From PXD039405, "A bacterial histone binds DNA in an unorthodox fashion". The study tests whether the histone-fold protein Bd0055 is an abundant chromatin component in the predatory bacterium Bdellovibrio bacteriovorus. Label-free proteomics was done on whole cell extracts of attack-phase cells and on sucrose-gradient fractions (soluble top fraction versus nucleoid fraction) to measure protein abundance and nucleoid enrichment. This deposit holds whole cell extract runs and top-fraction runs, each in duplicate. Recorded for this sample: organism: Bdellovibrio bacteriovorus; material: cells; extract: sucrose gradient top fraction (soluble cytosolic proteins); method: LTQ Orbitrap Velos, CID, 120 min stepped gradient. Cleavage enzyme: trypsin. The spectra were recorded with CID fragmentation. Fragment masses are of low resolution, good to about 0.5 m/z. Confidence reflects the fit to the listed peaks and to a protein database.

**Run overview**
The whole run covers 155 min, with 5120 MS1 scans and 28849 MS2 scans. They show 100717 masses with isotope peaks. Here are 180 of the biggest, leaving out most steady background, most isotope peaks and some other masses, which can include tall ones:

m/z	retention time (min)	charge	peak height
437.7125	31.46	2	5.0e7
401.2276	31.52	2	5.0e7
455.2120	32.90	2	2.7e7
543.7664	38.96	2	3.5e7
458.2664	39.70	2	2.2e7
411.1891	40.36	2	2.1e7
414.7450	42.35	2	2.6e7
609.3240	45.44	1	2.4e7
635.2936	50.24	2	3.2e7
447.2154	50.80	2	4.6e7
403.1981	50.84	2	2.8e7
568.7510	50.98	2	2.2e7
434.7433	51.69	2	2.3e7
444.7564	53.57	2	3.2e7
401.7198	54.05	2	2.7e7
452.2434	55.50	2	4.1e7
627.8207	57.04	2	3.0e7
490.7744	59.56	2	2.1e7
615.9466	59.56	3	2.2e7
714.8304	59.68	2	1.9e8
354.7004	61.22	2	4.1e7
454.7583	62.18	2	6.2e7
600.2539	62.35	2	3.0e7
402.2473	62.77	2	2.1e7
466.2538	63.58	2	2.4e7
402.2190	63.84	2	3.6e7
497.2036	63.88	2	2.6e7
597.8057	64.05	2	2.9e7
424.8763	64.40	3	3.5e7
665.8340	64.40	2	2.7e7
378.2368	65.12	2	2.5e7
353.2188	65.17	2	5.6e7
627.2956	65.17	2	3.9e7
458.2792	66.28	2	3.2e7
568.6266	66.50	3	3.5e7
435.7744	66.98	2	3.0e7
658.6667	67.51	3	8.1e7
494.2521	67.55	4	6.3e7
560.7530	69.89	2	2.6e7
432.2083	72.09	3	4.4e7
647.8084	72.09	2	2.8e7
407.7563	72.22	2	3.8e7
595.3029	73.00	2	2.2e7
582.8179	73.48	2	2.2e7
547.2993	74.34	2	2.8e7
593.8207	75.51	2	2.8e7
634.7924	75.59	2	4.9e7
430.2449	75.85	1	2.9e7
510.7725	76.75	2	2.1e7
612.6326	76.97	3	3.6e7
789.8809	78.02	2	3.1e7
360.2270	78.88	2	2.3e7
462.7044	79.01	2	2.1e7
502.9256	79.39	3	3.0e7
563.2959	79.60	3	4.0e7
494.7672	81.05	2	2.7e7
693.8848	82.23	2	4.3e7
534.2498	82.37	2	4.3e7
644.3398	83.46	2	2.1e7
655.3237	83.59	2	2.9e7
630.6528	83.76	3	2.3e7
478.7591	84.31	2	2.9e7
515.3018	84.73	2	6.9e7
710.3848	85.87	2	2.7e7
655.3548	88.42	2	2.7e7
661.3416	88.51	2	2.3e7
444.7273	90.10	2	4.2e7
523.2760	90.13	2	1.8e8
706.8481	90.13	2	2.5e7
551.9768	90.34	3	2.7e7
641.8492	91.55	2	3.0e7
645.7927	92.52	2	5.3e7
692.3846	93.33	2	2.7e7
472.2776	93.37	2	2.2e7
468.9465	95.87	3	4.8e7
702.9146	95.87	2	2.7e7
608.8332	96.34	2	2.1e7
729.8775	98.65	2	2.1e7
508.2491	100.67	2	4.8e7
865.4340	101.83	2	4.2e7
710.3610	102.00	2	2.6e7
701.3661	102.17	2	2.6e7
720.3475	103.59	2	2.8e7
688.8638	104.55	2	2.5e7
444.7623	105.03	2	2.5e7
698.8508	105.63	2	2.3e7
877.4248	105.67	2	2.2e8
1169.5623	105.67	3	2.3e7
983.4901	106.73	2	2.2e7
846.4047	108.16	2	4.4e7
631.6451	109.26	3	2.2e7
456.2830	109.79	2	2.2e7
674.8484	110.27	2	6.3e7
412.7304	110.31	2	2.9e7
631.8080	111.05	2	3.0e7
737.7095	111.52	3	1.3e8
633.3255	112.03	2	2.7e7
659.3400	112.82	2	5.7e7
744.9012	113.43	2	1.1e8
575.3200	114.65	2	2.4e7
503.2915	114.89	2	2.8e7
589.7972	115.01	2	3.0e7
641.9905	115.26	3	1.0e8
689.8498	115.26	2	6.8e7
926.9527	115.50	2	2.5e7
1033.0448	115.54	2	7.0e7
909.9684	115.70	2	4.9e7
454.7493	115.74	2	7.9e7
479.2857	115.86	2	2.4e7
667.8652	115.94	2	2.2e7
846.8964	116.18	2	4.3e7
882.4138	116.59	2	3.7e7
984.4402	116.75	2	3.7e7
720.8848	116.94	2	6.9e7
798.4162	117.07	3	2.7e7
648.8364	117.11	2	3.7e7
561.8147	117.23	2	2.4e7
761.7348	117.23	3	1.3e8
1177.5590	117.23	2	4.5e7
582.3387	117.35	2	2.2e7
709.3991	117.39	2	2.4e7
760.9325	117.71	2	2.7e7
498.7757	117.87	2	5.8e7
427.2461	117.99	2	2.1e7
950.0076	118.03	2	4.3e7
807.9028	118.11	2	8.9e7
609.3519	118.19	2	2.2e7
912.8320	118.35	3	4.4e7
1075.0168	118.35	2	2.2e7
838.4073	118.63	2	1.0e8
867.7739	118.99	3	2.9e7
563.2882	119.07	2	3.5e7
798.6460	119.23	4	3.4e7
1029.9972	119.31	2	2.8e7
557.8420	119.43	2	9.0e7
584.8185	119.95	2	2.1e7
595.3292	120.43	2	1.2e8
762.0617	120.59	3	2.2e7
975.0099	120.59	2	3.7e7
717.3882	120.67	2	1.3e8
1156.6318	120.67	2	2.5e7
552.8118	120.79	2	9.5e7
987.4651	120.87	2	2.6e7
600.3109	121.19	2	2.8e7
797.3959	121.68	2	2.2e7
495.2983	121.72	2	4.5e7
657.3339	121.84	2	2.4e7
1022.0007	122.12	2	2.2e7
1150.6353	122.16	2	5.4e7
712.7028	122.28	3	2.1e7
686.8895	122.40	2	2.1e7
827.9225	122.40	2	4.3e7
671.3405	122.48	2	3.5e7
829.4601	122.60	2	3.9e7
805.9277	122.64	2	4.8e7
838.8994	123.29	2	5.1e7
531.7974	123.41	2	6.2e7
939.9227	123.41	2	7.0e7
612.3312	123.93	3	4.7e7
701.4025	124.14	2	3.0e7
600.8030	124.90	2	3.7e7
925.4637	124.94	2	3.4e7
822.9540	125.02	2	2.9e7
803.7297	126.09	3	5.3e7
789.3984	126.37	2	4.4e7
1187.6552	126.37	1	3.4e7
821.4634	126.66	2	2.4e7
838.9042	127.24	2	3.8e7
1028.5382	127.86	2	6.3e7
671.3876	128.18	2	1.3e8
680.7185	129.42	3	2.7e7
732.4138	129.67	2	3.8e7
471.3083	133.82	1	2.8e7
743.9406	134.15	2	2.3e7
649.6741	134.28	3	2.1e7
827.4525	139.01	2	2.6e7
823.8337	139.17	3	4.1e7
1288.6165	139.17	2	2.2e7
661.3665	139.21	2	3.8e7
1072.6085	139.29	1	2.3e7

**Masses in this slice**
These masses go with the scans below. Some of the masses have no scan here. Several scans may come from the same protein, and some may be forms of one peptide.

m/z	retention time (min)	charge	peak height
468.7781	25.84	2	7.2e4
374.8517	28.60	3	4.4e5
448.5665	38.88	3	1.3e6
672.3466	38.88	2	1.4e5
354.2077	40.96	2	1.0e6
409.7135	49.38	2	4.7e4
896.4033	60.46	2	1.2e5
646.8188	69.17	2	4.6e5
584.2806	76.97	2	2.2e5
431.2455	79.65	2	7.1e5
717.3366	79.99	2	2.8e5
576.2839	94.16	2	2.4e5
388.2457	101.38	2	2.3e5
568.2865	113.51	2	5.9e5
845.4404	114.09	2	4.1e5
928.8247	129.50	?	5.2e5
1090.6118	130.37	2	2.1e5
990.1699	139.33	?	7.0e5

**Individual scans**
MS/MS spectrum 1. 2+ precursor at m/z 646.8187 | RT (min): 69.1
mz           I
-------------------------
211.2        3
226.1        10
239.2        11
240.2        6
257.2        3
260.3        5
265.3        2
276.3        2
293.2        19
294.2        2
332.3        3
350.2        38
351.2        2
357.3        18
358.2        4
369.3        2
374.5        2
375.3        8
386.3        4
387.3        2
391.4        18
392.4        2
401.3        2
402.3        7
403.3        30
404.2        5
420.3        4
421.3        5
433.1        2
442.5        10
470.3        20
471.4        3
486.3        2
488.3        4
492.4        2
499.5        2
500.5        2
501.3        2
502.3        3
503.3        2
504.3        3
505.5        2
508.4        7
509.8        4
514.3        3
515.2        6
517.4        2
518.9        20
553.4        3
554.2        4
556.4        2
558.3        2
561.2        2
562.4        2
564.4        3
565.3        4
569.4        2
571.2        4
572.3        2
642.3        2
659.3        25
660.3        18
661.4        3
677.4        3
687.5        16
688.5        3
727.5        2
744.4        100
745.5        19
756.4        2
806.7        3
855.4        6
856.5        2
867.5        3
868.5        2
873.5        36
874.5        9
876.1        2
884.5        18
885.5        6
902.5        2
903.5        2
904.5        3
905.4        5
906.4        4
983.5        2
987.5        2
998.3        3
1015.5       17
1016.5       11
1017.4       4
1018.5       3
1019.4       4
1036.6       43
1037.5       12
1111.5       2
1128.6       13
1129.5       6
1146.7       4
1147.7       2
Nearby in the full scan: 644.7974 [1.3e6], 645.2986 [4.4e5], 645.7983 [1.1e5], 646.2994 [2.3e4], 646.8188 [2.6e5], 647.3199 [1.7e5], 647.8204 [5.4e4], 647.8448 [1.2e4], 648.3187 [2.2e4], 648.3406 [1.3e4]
First choice: QQYEGAPQMLK
Estimated confidence: very strong, 99%
Alternatives: nothing close
From: Putative regulatory protein (Bd2879, Q6MJA2)
Fragment assignments: 239.2 is b2-H2O | 257.2 is b2 | 260.3 is y2 | 391.4 is y3 | 392.4 is y3 13C | 402.3 is b3-H2O | 403.3 is b3-NH3 | 404.2 is b3-NH3 13C | 420.3 is b3 | 501.3 is y4-H2O | 502.3 is y4-NH3 | 518.9 is y9^2 | 659.3 is b6-H2O | 677.4 is b6 | 687.5 is y6 | 688.5 is y6 13C | 744.4 is y7 | 745.5 is y7 13C | 855.4 is y8-H2O | 873.5 is y8 | 874.5 is y8 13C | 884.5 is b8-H2O | 902.5 is b8 | 1015.5 is b9-H2O | 1036.6 is y9 | 1037.5 is y9 13C | 1128.6 is b10-H2O

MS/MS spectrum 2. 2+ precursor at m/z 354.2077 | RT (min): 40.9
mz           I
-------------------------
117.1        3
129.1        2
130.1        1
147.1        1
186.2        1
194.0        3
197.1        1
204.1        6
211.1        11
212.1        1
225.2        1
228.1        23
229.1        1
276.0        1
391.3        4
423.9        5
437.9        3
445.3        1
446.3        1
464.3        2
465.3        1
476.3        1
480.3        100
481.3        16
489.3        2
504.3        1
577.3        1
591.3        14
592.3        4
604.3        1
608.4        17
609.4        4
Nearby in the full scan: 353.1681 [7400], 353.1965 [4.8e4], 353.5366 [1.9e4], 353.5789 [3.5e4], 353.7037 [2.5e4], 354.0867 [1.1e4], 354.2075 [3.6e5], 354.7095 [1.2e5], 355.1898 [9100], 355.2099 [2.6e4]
First choice: no reliable match

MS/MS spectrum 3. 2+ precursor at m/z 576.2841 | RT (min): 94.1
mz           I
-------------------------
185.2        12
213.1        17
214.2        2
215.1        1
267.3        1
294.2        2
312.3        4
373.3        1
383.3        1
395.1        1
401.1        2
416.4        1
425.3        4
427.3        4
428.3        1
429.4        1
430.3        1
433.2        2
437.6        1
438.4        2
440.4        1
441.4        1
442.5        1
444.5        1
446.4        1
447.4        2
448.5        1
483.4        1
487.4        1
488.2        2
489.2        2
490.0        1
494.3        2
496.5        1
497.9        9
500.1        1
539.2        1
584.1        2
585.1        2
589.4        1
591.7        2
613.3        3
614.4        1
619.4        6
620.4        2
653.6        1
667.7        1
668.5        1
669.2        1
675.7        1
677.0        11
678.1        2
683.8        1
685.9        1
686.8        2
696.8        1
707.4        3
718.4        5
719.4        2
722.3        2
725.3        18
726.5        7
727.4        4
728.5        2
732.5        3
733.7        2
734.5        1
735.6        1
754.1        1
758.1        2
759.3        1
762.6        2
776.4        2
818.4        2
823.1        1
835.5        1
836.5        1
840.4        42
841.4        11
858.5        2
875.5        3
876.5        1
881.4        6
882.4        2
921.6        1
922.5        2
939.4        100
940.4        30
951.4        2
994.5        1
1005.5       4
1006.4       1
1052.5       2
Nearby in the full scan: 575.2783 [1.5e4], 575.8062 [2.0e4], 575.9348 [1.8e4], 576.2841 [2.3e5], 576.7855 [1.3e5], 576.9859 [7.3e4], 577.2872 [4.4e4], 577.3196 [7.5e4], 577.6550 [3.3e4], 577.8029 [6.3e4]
First choice: VIVDWNMM[Oxidation]K
Estimated confidence: strong, 95%
Alternatives: nothing close
From: Putative regulatory protein (Bd2879, Q6MJA2)
Fragment assignments: 185.2 is a2 | 213.1 is b2 | 312.3 is b3 | 425.3 is y3 | 427.3 is b4 | 428.3 is b4 13C | 613.3 is b5 | 614.4 is b5 13C | 707.4 is y5-H2O | 725.3 is y5 | 726.5 is y5 13C | 727.4 is b6 | 728.5 is b6 13C | 840.4 is y6 | 841.4 is y6 13C | 858.5 is b7 | 939.4 is y7 | 940.4 is y7 13C | 1005.5 is b8 | 1006.4 is b8 13C

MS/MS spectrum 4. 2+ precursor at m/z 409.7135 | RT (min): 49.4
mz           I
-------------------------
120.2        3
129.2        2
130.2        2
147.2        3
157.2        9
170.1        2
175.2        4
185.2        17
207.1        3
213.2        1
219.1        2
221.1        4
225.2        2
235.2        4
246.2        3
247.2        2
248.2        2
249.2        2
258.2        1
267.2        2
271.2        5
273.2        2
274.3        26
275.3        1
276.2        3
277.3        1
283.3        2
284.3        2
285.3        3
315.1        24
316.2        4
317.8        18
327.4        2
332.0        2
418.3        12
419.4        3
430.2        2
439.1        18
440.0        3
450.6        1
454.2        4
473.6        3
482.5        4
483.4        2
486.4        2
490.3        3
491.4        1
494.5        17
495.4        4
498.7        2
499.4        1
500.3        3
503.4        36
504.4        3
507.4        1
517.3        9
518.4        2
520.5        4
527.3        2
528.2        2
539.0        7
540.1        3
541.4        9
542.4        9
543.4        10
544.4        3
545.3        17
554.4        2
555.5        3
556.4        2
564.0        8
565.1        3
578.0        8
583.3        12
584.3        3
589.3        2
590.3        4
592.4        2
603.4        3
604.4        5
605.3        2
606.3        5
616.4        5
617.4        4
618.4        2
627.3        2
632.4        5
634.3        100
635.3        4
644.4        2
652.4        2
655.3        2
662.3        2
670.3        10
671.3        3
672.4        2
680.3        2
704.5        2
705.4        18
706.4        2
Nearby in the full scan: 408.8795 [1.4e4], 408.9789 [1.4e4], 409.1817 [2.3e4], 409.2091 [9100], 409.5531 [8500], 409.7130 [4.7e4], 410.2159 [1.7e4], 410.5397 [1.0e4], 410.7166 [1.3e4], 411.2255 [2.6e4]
First choice: LAMNDVR
Estimated confidence: very strong, 99%
Alternatives: nothing close
From: Putative regulatory protein (Bd2879, Q6MJA2)
Fragment assignments: 157.2 is a2 or y1-H2O | 175.2 is y1 | 185.2 is b2 | 274.3 is y2 | 317.8 is y5^2 | 430.2 is b4 | 503.4 is y4 | 504.4 is y4 13C | 528.2 is b5-NH3 | 545.3 is b5 | 634.3 is y5 | 635.3 is y5 13C | 705.4 is y6 | 706.4 is y6 13C

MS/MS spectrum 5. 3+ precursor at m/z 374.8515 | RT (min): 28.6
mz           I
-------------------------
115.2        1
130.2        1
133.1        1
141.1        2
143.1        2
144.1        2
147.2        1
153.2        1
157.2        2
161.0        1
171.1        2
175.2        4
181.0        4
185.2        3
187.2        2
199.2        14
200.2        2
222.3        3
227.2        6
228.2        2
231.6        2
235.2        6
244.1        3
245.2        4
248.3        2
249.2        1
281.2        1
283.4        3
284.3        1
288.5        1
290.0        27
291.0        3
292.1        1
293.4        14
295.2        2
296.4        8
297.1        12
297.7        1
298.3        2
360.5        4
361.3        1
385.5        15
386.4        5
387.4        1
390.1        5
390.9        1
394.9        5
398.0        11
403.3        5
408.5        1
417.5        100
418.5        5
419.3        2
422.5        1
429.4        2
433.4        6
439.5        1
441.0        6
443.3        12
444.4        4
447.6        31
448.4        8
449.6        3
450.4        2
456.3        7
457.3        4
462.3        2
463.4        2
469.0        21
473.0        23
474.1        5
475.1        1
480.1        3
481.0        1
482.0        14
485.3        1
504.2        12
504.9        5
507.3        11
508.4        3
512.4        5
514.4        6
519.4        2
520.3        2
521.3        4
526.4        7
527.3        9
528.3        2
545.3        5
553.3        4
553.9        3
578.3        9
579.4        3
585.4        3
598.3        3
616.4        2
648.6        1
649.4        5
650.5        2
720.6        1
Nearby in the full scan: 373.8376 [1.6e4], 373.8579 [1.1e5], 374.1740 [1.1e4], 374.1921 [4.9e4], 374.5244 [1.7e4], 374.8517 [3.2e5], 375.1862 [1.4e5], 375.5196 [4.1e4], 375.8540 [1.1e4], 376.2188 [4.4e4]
First choice: no confident match

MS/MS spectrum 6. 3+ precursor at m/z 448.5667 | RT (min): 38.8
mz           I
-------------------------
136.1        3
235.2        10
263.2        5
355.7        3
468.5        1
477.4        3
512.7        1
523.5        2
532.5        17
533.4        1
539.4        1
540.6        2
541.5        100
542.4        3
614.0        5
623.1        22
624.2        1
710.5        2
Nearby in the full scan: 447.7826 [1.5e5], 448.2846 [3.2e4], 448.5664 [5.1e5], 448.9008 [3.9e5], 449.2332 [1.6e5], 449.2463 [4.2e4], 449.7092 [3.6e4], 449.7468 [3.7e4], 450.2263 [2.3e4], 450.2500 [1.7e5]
First choice: VYGAVFHTANHK
Estimated confidence: strong, 90%
Alternatives: nothing close
From: Putative regulatory protein (Bd2879, Q6MJA2)
Fragment assignments: 136.1 is immonium Y | 235.2 is a2 or y4^2 | 263.2 is b2 | 477.4 is y8^2 | 532.5 is y10-H2O^2 | 541.5 is y10^2 | 614.0 is y11-H2O^2 | 623.1 is y11^2

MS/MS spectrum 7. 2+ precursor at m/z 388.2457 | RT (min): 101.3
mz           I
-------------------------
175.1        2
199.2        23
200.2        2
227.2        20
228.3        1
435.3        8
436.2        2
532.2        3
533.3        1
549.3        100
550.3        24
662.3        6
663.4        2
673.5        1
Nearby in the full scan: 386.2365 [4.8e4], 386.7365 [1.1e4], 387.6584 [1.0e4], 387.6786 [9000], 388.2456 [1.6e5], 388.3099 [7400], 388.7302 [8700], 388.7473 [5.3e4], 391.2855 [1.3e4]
First choice: IILGFGR
Estimated confidence: very strong, 99%
Alternatives: nothing close
From: ABC transporter ATP-binding protein (sunT, Q8F5R7, Leptospira interrogans)
Fragment assignments: 175.1 is y1 | 199.2 is a2 | 227.2 is b2 | 532.2 is y5-NH3 | 533.3 is y5-NH3 13C | 549.3 is y5 | 550.3 is y5 13C | 662.3 is y6 | 663.4 is y6 13C

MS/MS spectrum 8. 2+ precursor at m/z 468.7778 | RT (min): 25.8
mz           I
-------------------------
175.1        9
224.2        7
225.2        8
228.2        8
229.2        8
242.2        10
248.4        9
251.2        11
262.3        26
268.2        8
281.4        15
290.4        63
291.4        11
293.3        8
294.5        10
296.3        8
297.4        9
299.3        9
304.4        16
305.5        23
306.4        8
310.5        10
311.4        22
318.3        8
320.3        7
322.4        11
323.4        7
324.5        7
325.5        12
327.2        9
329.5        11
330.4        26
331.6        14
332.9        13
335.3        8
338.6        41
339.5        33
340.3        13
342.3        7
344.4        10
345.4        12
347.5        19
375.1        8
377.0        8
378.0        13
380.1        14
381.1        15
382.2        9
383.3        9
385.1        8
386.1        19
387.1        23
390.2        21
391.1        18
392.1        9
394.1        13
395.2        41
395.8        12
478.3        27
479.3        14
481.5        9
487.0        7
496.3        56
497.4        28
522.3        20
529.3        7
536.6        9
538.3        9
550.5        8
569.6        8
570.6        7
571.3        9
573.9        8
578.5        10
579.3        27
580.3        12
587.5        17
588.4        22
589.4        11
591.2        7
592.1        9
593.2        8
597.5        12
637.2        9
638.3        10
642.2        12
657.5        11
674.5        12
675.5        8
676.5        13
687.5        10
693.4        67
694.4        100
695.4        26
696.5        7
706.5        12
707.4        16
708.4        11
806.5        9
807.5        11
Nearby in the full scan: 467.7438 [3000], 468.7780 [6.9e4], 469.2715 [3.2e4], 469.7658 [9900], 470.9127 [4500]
First choice: unassigned

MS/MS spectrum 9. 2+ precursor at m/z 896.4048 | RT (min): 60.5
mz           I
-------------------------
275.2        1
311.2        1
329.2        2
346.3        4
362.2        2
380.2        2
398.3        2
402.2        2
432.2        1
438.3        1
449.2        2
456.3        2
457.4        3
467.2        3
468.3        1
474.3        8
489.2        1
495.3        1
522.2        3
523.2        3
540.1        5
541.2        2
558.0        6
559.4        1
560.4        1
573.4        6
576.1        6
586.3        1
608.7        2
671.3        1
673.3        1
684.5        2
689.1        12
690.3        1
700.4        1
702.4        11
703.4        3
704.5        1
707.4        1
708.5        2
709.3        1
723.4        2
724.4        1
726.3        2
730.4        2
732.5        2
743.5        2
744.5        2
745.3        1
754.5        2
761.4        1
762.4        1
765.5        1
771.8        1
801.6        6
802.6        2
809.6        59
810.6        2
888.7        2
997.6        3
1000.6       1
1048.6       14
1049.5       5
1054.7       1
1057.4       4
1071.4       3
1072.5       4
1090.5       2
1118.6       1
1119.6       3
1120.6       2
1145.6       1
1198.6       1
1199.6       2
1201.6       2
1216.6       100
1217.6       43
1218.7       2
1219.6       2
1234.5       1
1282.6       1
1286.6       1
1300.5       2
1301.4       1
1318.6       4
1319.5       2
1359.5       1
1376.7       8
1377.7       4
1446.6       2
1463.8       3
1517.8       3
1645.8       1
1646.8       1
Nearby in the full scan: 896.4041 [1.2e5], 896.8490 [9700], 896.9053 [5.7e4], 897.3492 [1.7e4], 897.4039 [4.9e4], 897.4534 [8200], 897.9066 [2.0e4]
First choice: SSGPSC[Carbamidomethyl]PAC[Carbamidomethyl]SVEVQAGAK
Estimated confidence: very strong, 99%
Alternatives: nothing close
From: Putative regulatory protein (Bd2879, Q6MJA2)
Fragment assignments: 346.3 is y4 | 457.4 is y5-NH3 | 474.3 is y5 | 573.4 is y6 | 576.1 is b6 | 689.1 is y13^2 | 702.4 is y7 | 703.4 is y7 13C | 801.6 is y8 | 802.6 is y8 13C | 809.6 is y16^2 | 1048.6 is y10 | 1049.5 is y10 13C | 1072.5 is b11-H2O | 1119.6 is y11 | 1120.6 is y11 13C | 1216.6 is y12 | 1217.6 is y12 13C | 1300.5 is b13-H2O | 1301.4 is b13-H2O 13C | 1318.6 is b13 | 1319.5 is b13 13C | 1376.7 is y13 | 1377.7 is y13 13C | 1446.6 is b14 | 1463.8 is y14 | 1517.8 is b15

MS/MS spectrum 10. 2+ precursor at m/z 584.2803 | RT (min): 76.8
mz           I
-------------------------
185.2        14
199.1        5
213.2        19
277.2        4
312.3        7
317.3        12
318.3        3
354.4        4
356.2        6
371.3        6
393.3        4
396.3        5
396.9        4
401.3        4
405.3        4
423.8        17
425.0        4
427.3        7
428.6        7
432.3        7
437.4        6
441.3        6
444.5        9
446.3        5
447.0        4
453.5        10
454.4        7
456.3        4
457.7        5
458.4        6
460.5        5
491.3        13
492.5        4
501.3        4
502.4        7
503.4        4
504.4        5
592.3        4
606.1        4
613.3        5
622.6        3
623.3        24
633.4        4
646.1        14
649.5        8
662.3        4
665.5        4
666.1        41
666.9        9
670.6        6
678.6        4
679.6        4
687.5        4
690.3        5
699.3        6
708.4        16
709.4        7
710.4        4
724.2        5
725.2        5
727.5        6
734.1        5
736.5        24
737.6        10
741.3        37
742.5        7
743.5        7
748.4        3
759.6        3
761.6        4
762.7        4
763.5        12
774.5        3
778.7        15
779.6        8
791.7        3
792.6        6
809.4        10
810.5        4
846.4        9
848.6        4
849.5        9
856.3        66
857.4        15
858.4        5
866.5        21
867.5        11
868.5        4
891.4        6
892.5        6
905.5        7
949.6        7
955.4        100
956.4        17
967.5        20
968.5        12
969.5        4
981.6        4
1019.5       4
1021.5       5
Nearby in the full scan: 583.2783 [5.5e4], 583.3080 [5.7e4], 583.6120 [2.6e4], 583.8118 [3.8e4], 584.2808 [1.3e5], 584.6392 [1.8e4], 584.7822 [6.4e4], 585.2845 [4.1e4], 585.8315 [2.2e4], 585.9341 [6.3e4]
Compared with scan 3, the neutral mass is about 15.99 Da heavier. Shared peaks include scan 3's b2, b3, b4, b5 and b6. Moved by the same mass: that scan's b8 to 1021.5, y3 to 441.3, y5 to 741.3, y6 to 856.3, y7 to 955.4.
First choice: VIVDWNM[Oxidation]M[Oxidation]K
Estimated confidence: very strong, 99%
Alternatives: nothing close
From: Putative regulatory protein (Bd2879, Q6MJA2)
Fragment assignments: 185.2 is a2 | 213.2 is b2 | 312.3 is b3 | 427.3 is b4 | 441.3 is y3 | 613.3 is b5 | 727.5 is b6 | 741.3 is y5 | 742.5 is y5 13C | 846.4 is a7 | 856.3 is y6 | 955.4 is y7 | 956.4 is y7 13C | 1021.5 is b8

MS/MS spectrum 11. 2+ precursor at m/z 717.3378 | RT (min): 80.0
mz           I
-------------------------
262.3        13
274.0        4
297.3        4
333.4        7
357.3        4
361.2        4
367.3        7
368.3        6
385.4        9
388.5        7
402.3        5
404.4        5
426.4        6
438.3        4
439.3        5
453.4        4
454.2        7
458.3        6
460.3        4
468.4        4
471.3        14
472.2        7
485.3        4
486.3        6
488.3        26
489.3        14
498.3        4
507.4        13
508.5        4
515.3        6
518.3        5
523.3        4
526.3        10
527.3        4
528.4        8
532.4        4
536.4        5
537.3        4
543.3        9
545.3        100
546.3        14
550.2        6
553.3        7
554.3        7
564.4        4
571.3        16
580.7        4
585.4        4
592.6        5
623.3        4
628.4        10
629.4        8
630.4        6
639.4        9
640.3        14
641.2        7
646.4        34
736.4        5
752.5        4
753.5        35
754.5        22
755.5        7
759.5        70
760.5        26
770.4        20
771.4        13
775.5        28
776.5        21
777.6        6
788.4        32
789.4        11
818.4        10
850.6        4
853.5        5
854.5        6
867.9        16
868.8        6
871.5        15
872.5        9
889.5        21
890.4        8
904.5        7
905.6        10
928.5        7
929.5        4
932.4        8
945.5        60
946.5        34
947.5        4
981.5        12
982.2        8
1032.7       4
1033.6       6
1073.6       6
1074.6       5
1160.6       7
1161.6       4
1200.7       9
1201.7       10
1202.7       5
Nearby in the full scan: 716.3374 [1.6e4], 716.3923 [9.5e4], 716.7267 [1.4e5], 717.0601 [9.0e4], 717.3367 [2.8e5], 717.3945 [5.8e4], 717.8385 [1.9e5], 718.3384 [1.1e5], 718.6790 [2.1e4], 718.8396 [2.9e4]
First choice: SGESQWITGPESR
Estimated confidence: very strong, 99%
Alternatives: nothing close
From: Riboflavin biosynthesis protein RibD (ribD, Q6MHJ9)
Fragment assignments: 262.3 is y2 | 361.2 is b4 | 471.3 is y4-NH3 or b5-H2O | 488.3 is y4 | 489.3 is b5 | 545.3 is y5 | 546.3 is y5 13C | 628.4 is y6-H2O | 646.4 is y6 | 759.5 is y7 | 760.5 is y7 13C | 770.4 is b7-H2O | 788.4 is b7 | 789.4 is b7 13C | 871.5 is b8-H2O | 872.5 is b8-H2O 13C | 889.5 is b8 | 890.4 is b8 13C | 945.5 is y8 | 1073.6 is y9 | 1074.6 is y9 13C | 1160.6 is y10 | 1161.6 is y10 13C

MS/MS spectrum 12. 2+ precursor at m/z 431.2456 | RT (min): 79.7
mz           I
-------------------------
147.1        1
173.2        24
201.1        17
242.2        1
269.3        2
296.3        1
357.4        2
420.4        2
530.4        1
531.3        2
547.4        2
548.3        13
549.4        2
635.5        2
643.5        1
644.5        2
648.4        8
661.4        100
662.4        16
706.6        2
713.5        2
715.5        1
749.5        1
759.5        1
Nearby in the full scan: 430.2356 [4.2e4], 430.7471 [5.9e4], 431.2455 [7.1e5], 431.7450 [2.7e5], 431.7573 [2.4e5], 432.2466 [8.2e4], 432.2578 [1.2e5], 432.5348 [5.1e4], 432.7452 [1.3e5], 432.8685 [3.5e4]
First choice: SILQSWK
Estimated confidence: strong, 95%
Alternatives: nothing close
From: Putative regulatory protein (Bd2879, Q6MJA2)
Fragment assignments: 147.1 is y1 | 173.2 is a2 | 201.1 is b2 | 548.3 is y4 | 549.4 is y4 13C | 661.4 is y5 | 662.4 is y5 13C | 715.5 is b6

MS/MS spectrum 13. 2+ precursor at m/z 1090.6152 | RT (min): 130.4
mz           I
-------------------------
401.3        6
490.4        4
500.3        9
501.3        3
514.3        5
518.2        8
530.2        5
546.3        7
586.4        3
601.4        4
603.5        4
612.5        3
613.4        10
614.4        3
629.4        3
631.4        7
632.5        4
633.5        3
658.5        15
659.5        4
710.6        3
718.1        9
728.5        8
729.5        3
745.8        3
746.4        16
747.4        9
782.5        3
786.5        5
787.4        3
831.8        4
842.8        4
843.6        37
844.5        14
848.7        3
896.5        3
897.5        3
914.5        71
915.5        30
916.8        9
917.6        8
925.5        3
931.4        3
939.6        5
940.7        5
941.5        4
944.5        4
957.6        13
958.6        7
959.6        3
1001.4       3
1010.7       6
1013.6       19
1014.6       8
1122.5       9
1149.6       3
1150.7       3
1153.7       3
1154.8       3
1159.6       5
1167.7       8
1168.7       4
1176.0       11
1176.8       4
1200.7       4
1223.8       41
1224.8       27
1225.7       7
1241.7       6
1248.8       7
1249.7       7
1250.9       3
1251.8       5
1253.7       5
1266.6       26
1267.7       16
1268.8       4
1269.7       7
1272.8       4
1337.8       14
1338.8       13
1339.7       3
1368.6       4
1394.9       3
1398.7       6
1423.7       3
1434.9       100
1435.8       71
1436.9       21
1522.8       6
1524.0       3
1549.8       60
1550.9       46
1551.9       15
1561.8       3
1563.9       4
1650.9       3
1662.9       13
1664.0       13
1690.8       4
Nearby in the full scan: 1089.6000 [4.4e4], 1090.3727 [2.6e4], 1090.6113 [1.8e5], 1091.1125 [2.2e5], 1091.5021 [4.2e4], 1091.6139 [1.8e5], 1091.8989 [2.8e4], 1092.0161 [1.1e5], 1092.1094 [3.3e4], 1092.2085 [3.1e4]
First choice: VTFGLIDPNPLVAGQGAEILR
Estimated confidence: very strong, 99%
Alternatives: nothing close
From: Riboflavin biosynthesis protein RibD (ribD, Q6MHJ9)
Fragment assignments: 401.3 is y3 | 490.4 is a5 | 500.3 is b5-H2O | 530.2 is y4 | 601.4 is y5 | 603.5 is a6 | 613.4 is b6-H2O | 631.4 is b6 | 632.5 is b6 13C | 658.5 is y6 | 659.5 is y6 13C | 718.1 is y14^2 | 728.5 is b7-H2O | 746.4 is b7 | 747.4 is b7 13C | 786.5 is y7 | 787.4 is y7 13C | 843.6 is y8 or b8 | 896.5 is y9-H2O | 897.5 is y9-NH3 | 914.5 is y9 | 915.5 is y9 13C | 939.6 is b9-H2O | 957.6 is b9 | 958.6 is b9 13C | 1013.6 is y10 | 1014.6 is y10 13C | 1149.6 is b11-H2O | 1150.7 is b11-NH3 | 1167.7 is b11 | 1168.7 is b11 13C | 1223.8 is y12 | 1224.8 is y12 13C | 1248.8 is b12-H2O | 1266.6 is b12 | 1267.7 is b12 13C | 1337.8 is y13 or b13 | 1394.9 is b14 | 1434.9 is y14 | 1435.8 is y14 13C | 1522.8 is b15 | 1524.0 is b15 13C | 1549.8 is y15 | 1550.9 is y15 13C | 1561.8 is b16-H2O | 1650.9 is b17 | 1662.9 is y16 | 1664.0 is y16 13C

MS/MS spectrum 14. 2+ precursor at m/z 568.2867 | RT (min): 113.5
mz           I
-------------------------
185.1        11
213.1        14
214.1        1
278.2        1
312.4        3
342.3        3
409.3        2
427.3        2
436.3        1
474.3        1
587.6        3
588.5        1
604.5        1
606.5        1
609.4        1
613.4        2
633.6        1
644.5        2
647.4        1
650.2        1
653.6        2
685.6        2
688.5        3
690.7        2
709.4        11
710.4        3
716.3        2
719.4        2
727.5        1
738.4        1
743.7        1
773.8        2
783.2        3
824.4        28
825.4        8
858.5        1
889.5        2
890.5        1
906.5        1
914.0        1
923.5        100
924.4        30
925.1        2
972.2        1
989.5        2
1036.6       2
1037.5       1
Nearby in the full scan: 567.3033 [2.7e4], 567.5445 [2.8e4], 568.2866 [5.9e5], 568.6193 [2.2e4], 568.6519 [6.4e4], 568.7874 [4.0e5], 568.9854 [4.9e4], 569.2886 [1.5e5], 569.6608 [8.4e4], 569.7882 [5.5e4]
Relative to scan 3, the neutral mass is about 15.99 Da lighter. Shared peaks include scan 3's b2, b3 and b4. Moved by the same mass: that scan's b8 to 989.5, y5 to 709.4, y6 to 824.4, y7 to 923.5.
First choice: VIVDWNMMK
Estimated confidence: very strong, 99%
Alternatives: nothing close
From: Putative regulatory protein (Bd2879, Q6MJA2)
Fragment assignments: 185.1 is a2 | 213.1 is b2 | 312.4 is b3 | 427.3 is b4 | 709.4 is y5 | 824.4 is y6 | 825.4 is y6 13C | 923.5 is y7 | 924.4 is y7 13C | 989.5 is b8

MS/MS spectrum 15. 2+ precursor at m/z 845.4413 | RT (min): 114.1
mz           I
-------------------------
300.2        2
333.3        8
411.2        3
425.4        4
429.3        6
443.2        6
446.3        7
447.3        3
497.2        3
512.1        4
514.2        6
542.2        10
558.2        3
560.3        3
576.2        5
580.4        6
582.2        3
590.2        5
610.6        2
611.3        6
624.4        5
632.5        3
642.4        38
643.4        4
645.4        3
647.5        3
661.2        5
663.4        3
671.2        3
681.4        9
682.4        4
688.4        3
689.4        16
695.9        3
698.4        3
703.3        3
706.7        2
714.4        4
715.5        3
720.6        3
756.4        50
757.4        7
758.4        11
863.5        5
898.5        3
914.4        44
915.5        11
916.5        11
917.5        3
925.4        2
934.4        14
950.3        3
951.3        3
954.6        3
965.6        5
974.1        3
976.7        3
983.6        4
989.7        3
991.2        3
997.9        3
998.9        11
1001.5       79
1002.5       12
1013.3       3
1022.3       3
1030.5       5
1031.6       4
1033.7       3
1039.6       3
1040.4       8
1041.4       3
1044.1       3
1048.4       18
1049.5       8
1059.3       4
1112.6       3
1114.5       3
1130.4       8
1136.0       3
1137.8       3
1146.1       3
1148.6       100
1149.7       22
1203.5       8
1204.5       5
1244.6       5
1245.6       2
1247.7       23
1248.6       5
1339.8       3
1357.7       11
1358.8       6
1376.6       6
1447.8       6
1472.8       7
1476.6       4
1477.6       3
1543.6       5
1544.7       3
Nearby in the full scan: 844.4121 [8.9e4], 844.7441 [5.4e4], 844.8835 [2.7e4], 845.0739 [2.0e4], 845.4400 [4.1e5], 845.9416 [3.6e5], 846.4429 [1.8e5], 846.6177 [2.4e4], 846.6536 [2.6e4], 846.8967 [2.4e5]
First choice: IEAEVFSSANPVLDAK
Estimated confidence: very strong, 99%
Alternatives: nothing close
From: Riboflavin biosynthesis protein RibD (ribD, Q6MHJ9)
Fragment assignments: 333.3 is y3 | 429.3 is y4-NH3 | 443.2 is b4 | 446.3 is y4 | 514.2 is a5 | 542.2 is b5 | 642.4 is y6 | 643.4 is y6 13C | 661.2 is a6 | 689.4 is b6 | 756.4 is y7 | 757.4 is y7 13C | 758.4 is b7-H2O | 863.5 is b8 | 914.4 is y9 | 915.5 is y9 13C | 934.4 is b9 | 983.6 is y10-H2O | 1001.5 is y10 | 1002.5 is y10 13C | 1030.5 is b10-H2O | 1048.4 is b10 | 1049.5 is b10 13C | 1148.6 is y11 | 1149.7 is y11 13C | 1244.6 is b12 | 1245.6 is b12 13C | 1247.7 is y12 | 1248.6 is y12 13C | 1339.8 is b13-H2O | 1357.7 is b13 | 1376.6 is y13 | 1447.8 is y14 | 1472.8 is b14

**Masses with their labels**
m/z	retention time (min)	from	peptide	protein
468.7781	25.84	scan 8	not assigned	-
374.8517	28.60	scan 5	not assigned	-
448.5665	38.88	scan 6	VYGAVFHTANHK	Putative regulatory protein (Q6MJA2)
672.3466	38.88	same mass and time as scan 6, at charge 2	VYGAVFHTANHK	Putative regulatory protein (Q6MJA2)
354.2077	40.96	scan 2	not assigned	-
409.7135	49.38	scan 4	LAMNDVR	Putative regulatory protein (Q6MJA2)
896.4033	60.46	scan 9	SSGPSC[Carbamidomethyl]PAC[Carbamidomethyl]SVEVQAGAK	Putative regulatory protein (Q6MJA2)
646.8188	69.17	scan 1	QQYEGAPQMLK	Putative regulatory protein (Q6MJA2)
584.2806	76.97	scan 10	VIVDWNM[Oxidation]M[Oxidation]K	Putative regulatory protein (Q6MJA2)
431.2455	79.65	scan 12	SILQSWK	Putative regulatory protein (Q6MJA2)
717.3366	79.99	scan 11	SGESQWITGPESR	ribD
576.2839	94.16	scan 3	VIVDWNMM[Oxidation]K	Putative regulatory protein (Q6MJA2)
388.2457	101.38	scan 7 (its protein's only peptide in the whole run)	IILGFGR	sunT (rests on one peptide)
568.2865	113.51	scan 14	VIVDWNMMK	Putative regulatory protein (Q6MJA2)
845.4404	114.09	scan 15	IEAEVFSSANPVLDAK	ribD
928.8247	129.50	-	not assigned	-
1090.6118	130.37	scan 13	VTFGLIDPNPLVAGQGAEILR	ribD
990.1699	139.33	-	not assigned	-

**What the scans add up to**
- Scans 1, 3, 4, 6, 9, 10, 12 and 14: 6 peptides of Putative regulatory protein (Bd2879, Q6MJA2). These scans cover residues 85-95, 107-113, 132-143, 152-160, 317-323 and 350-367 of its 380 residues.
- Scans 11, 13 and 15: 3 peptides of Riboflavin biosynthesis protein RibD (ribD, Q6MHJ9). These scans cover residues 113-133, 137-152 and 191-203 of its 394 residues.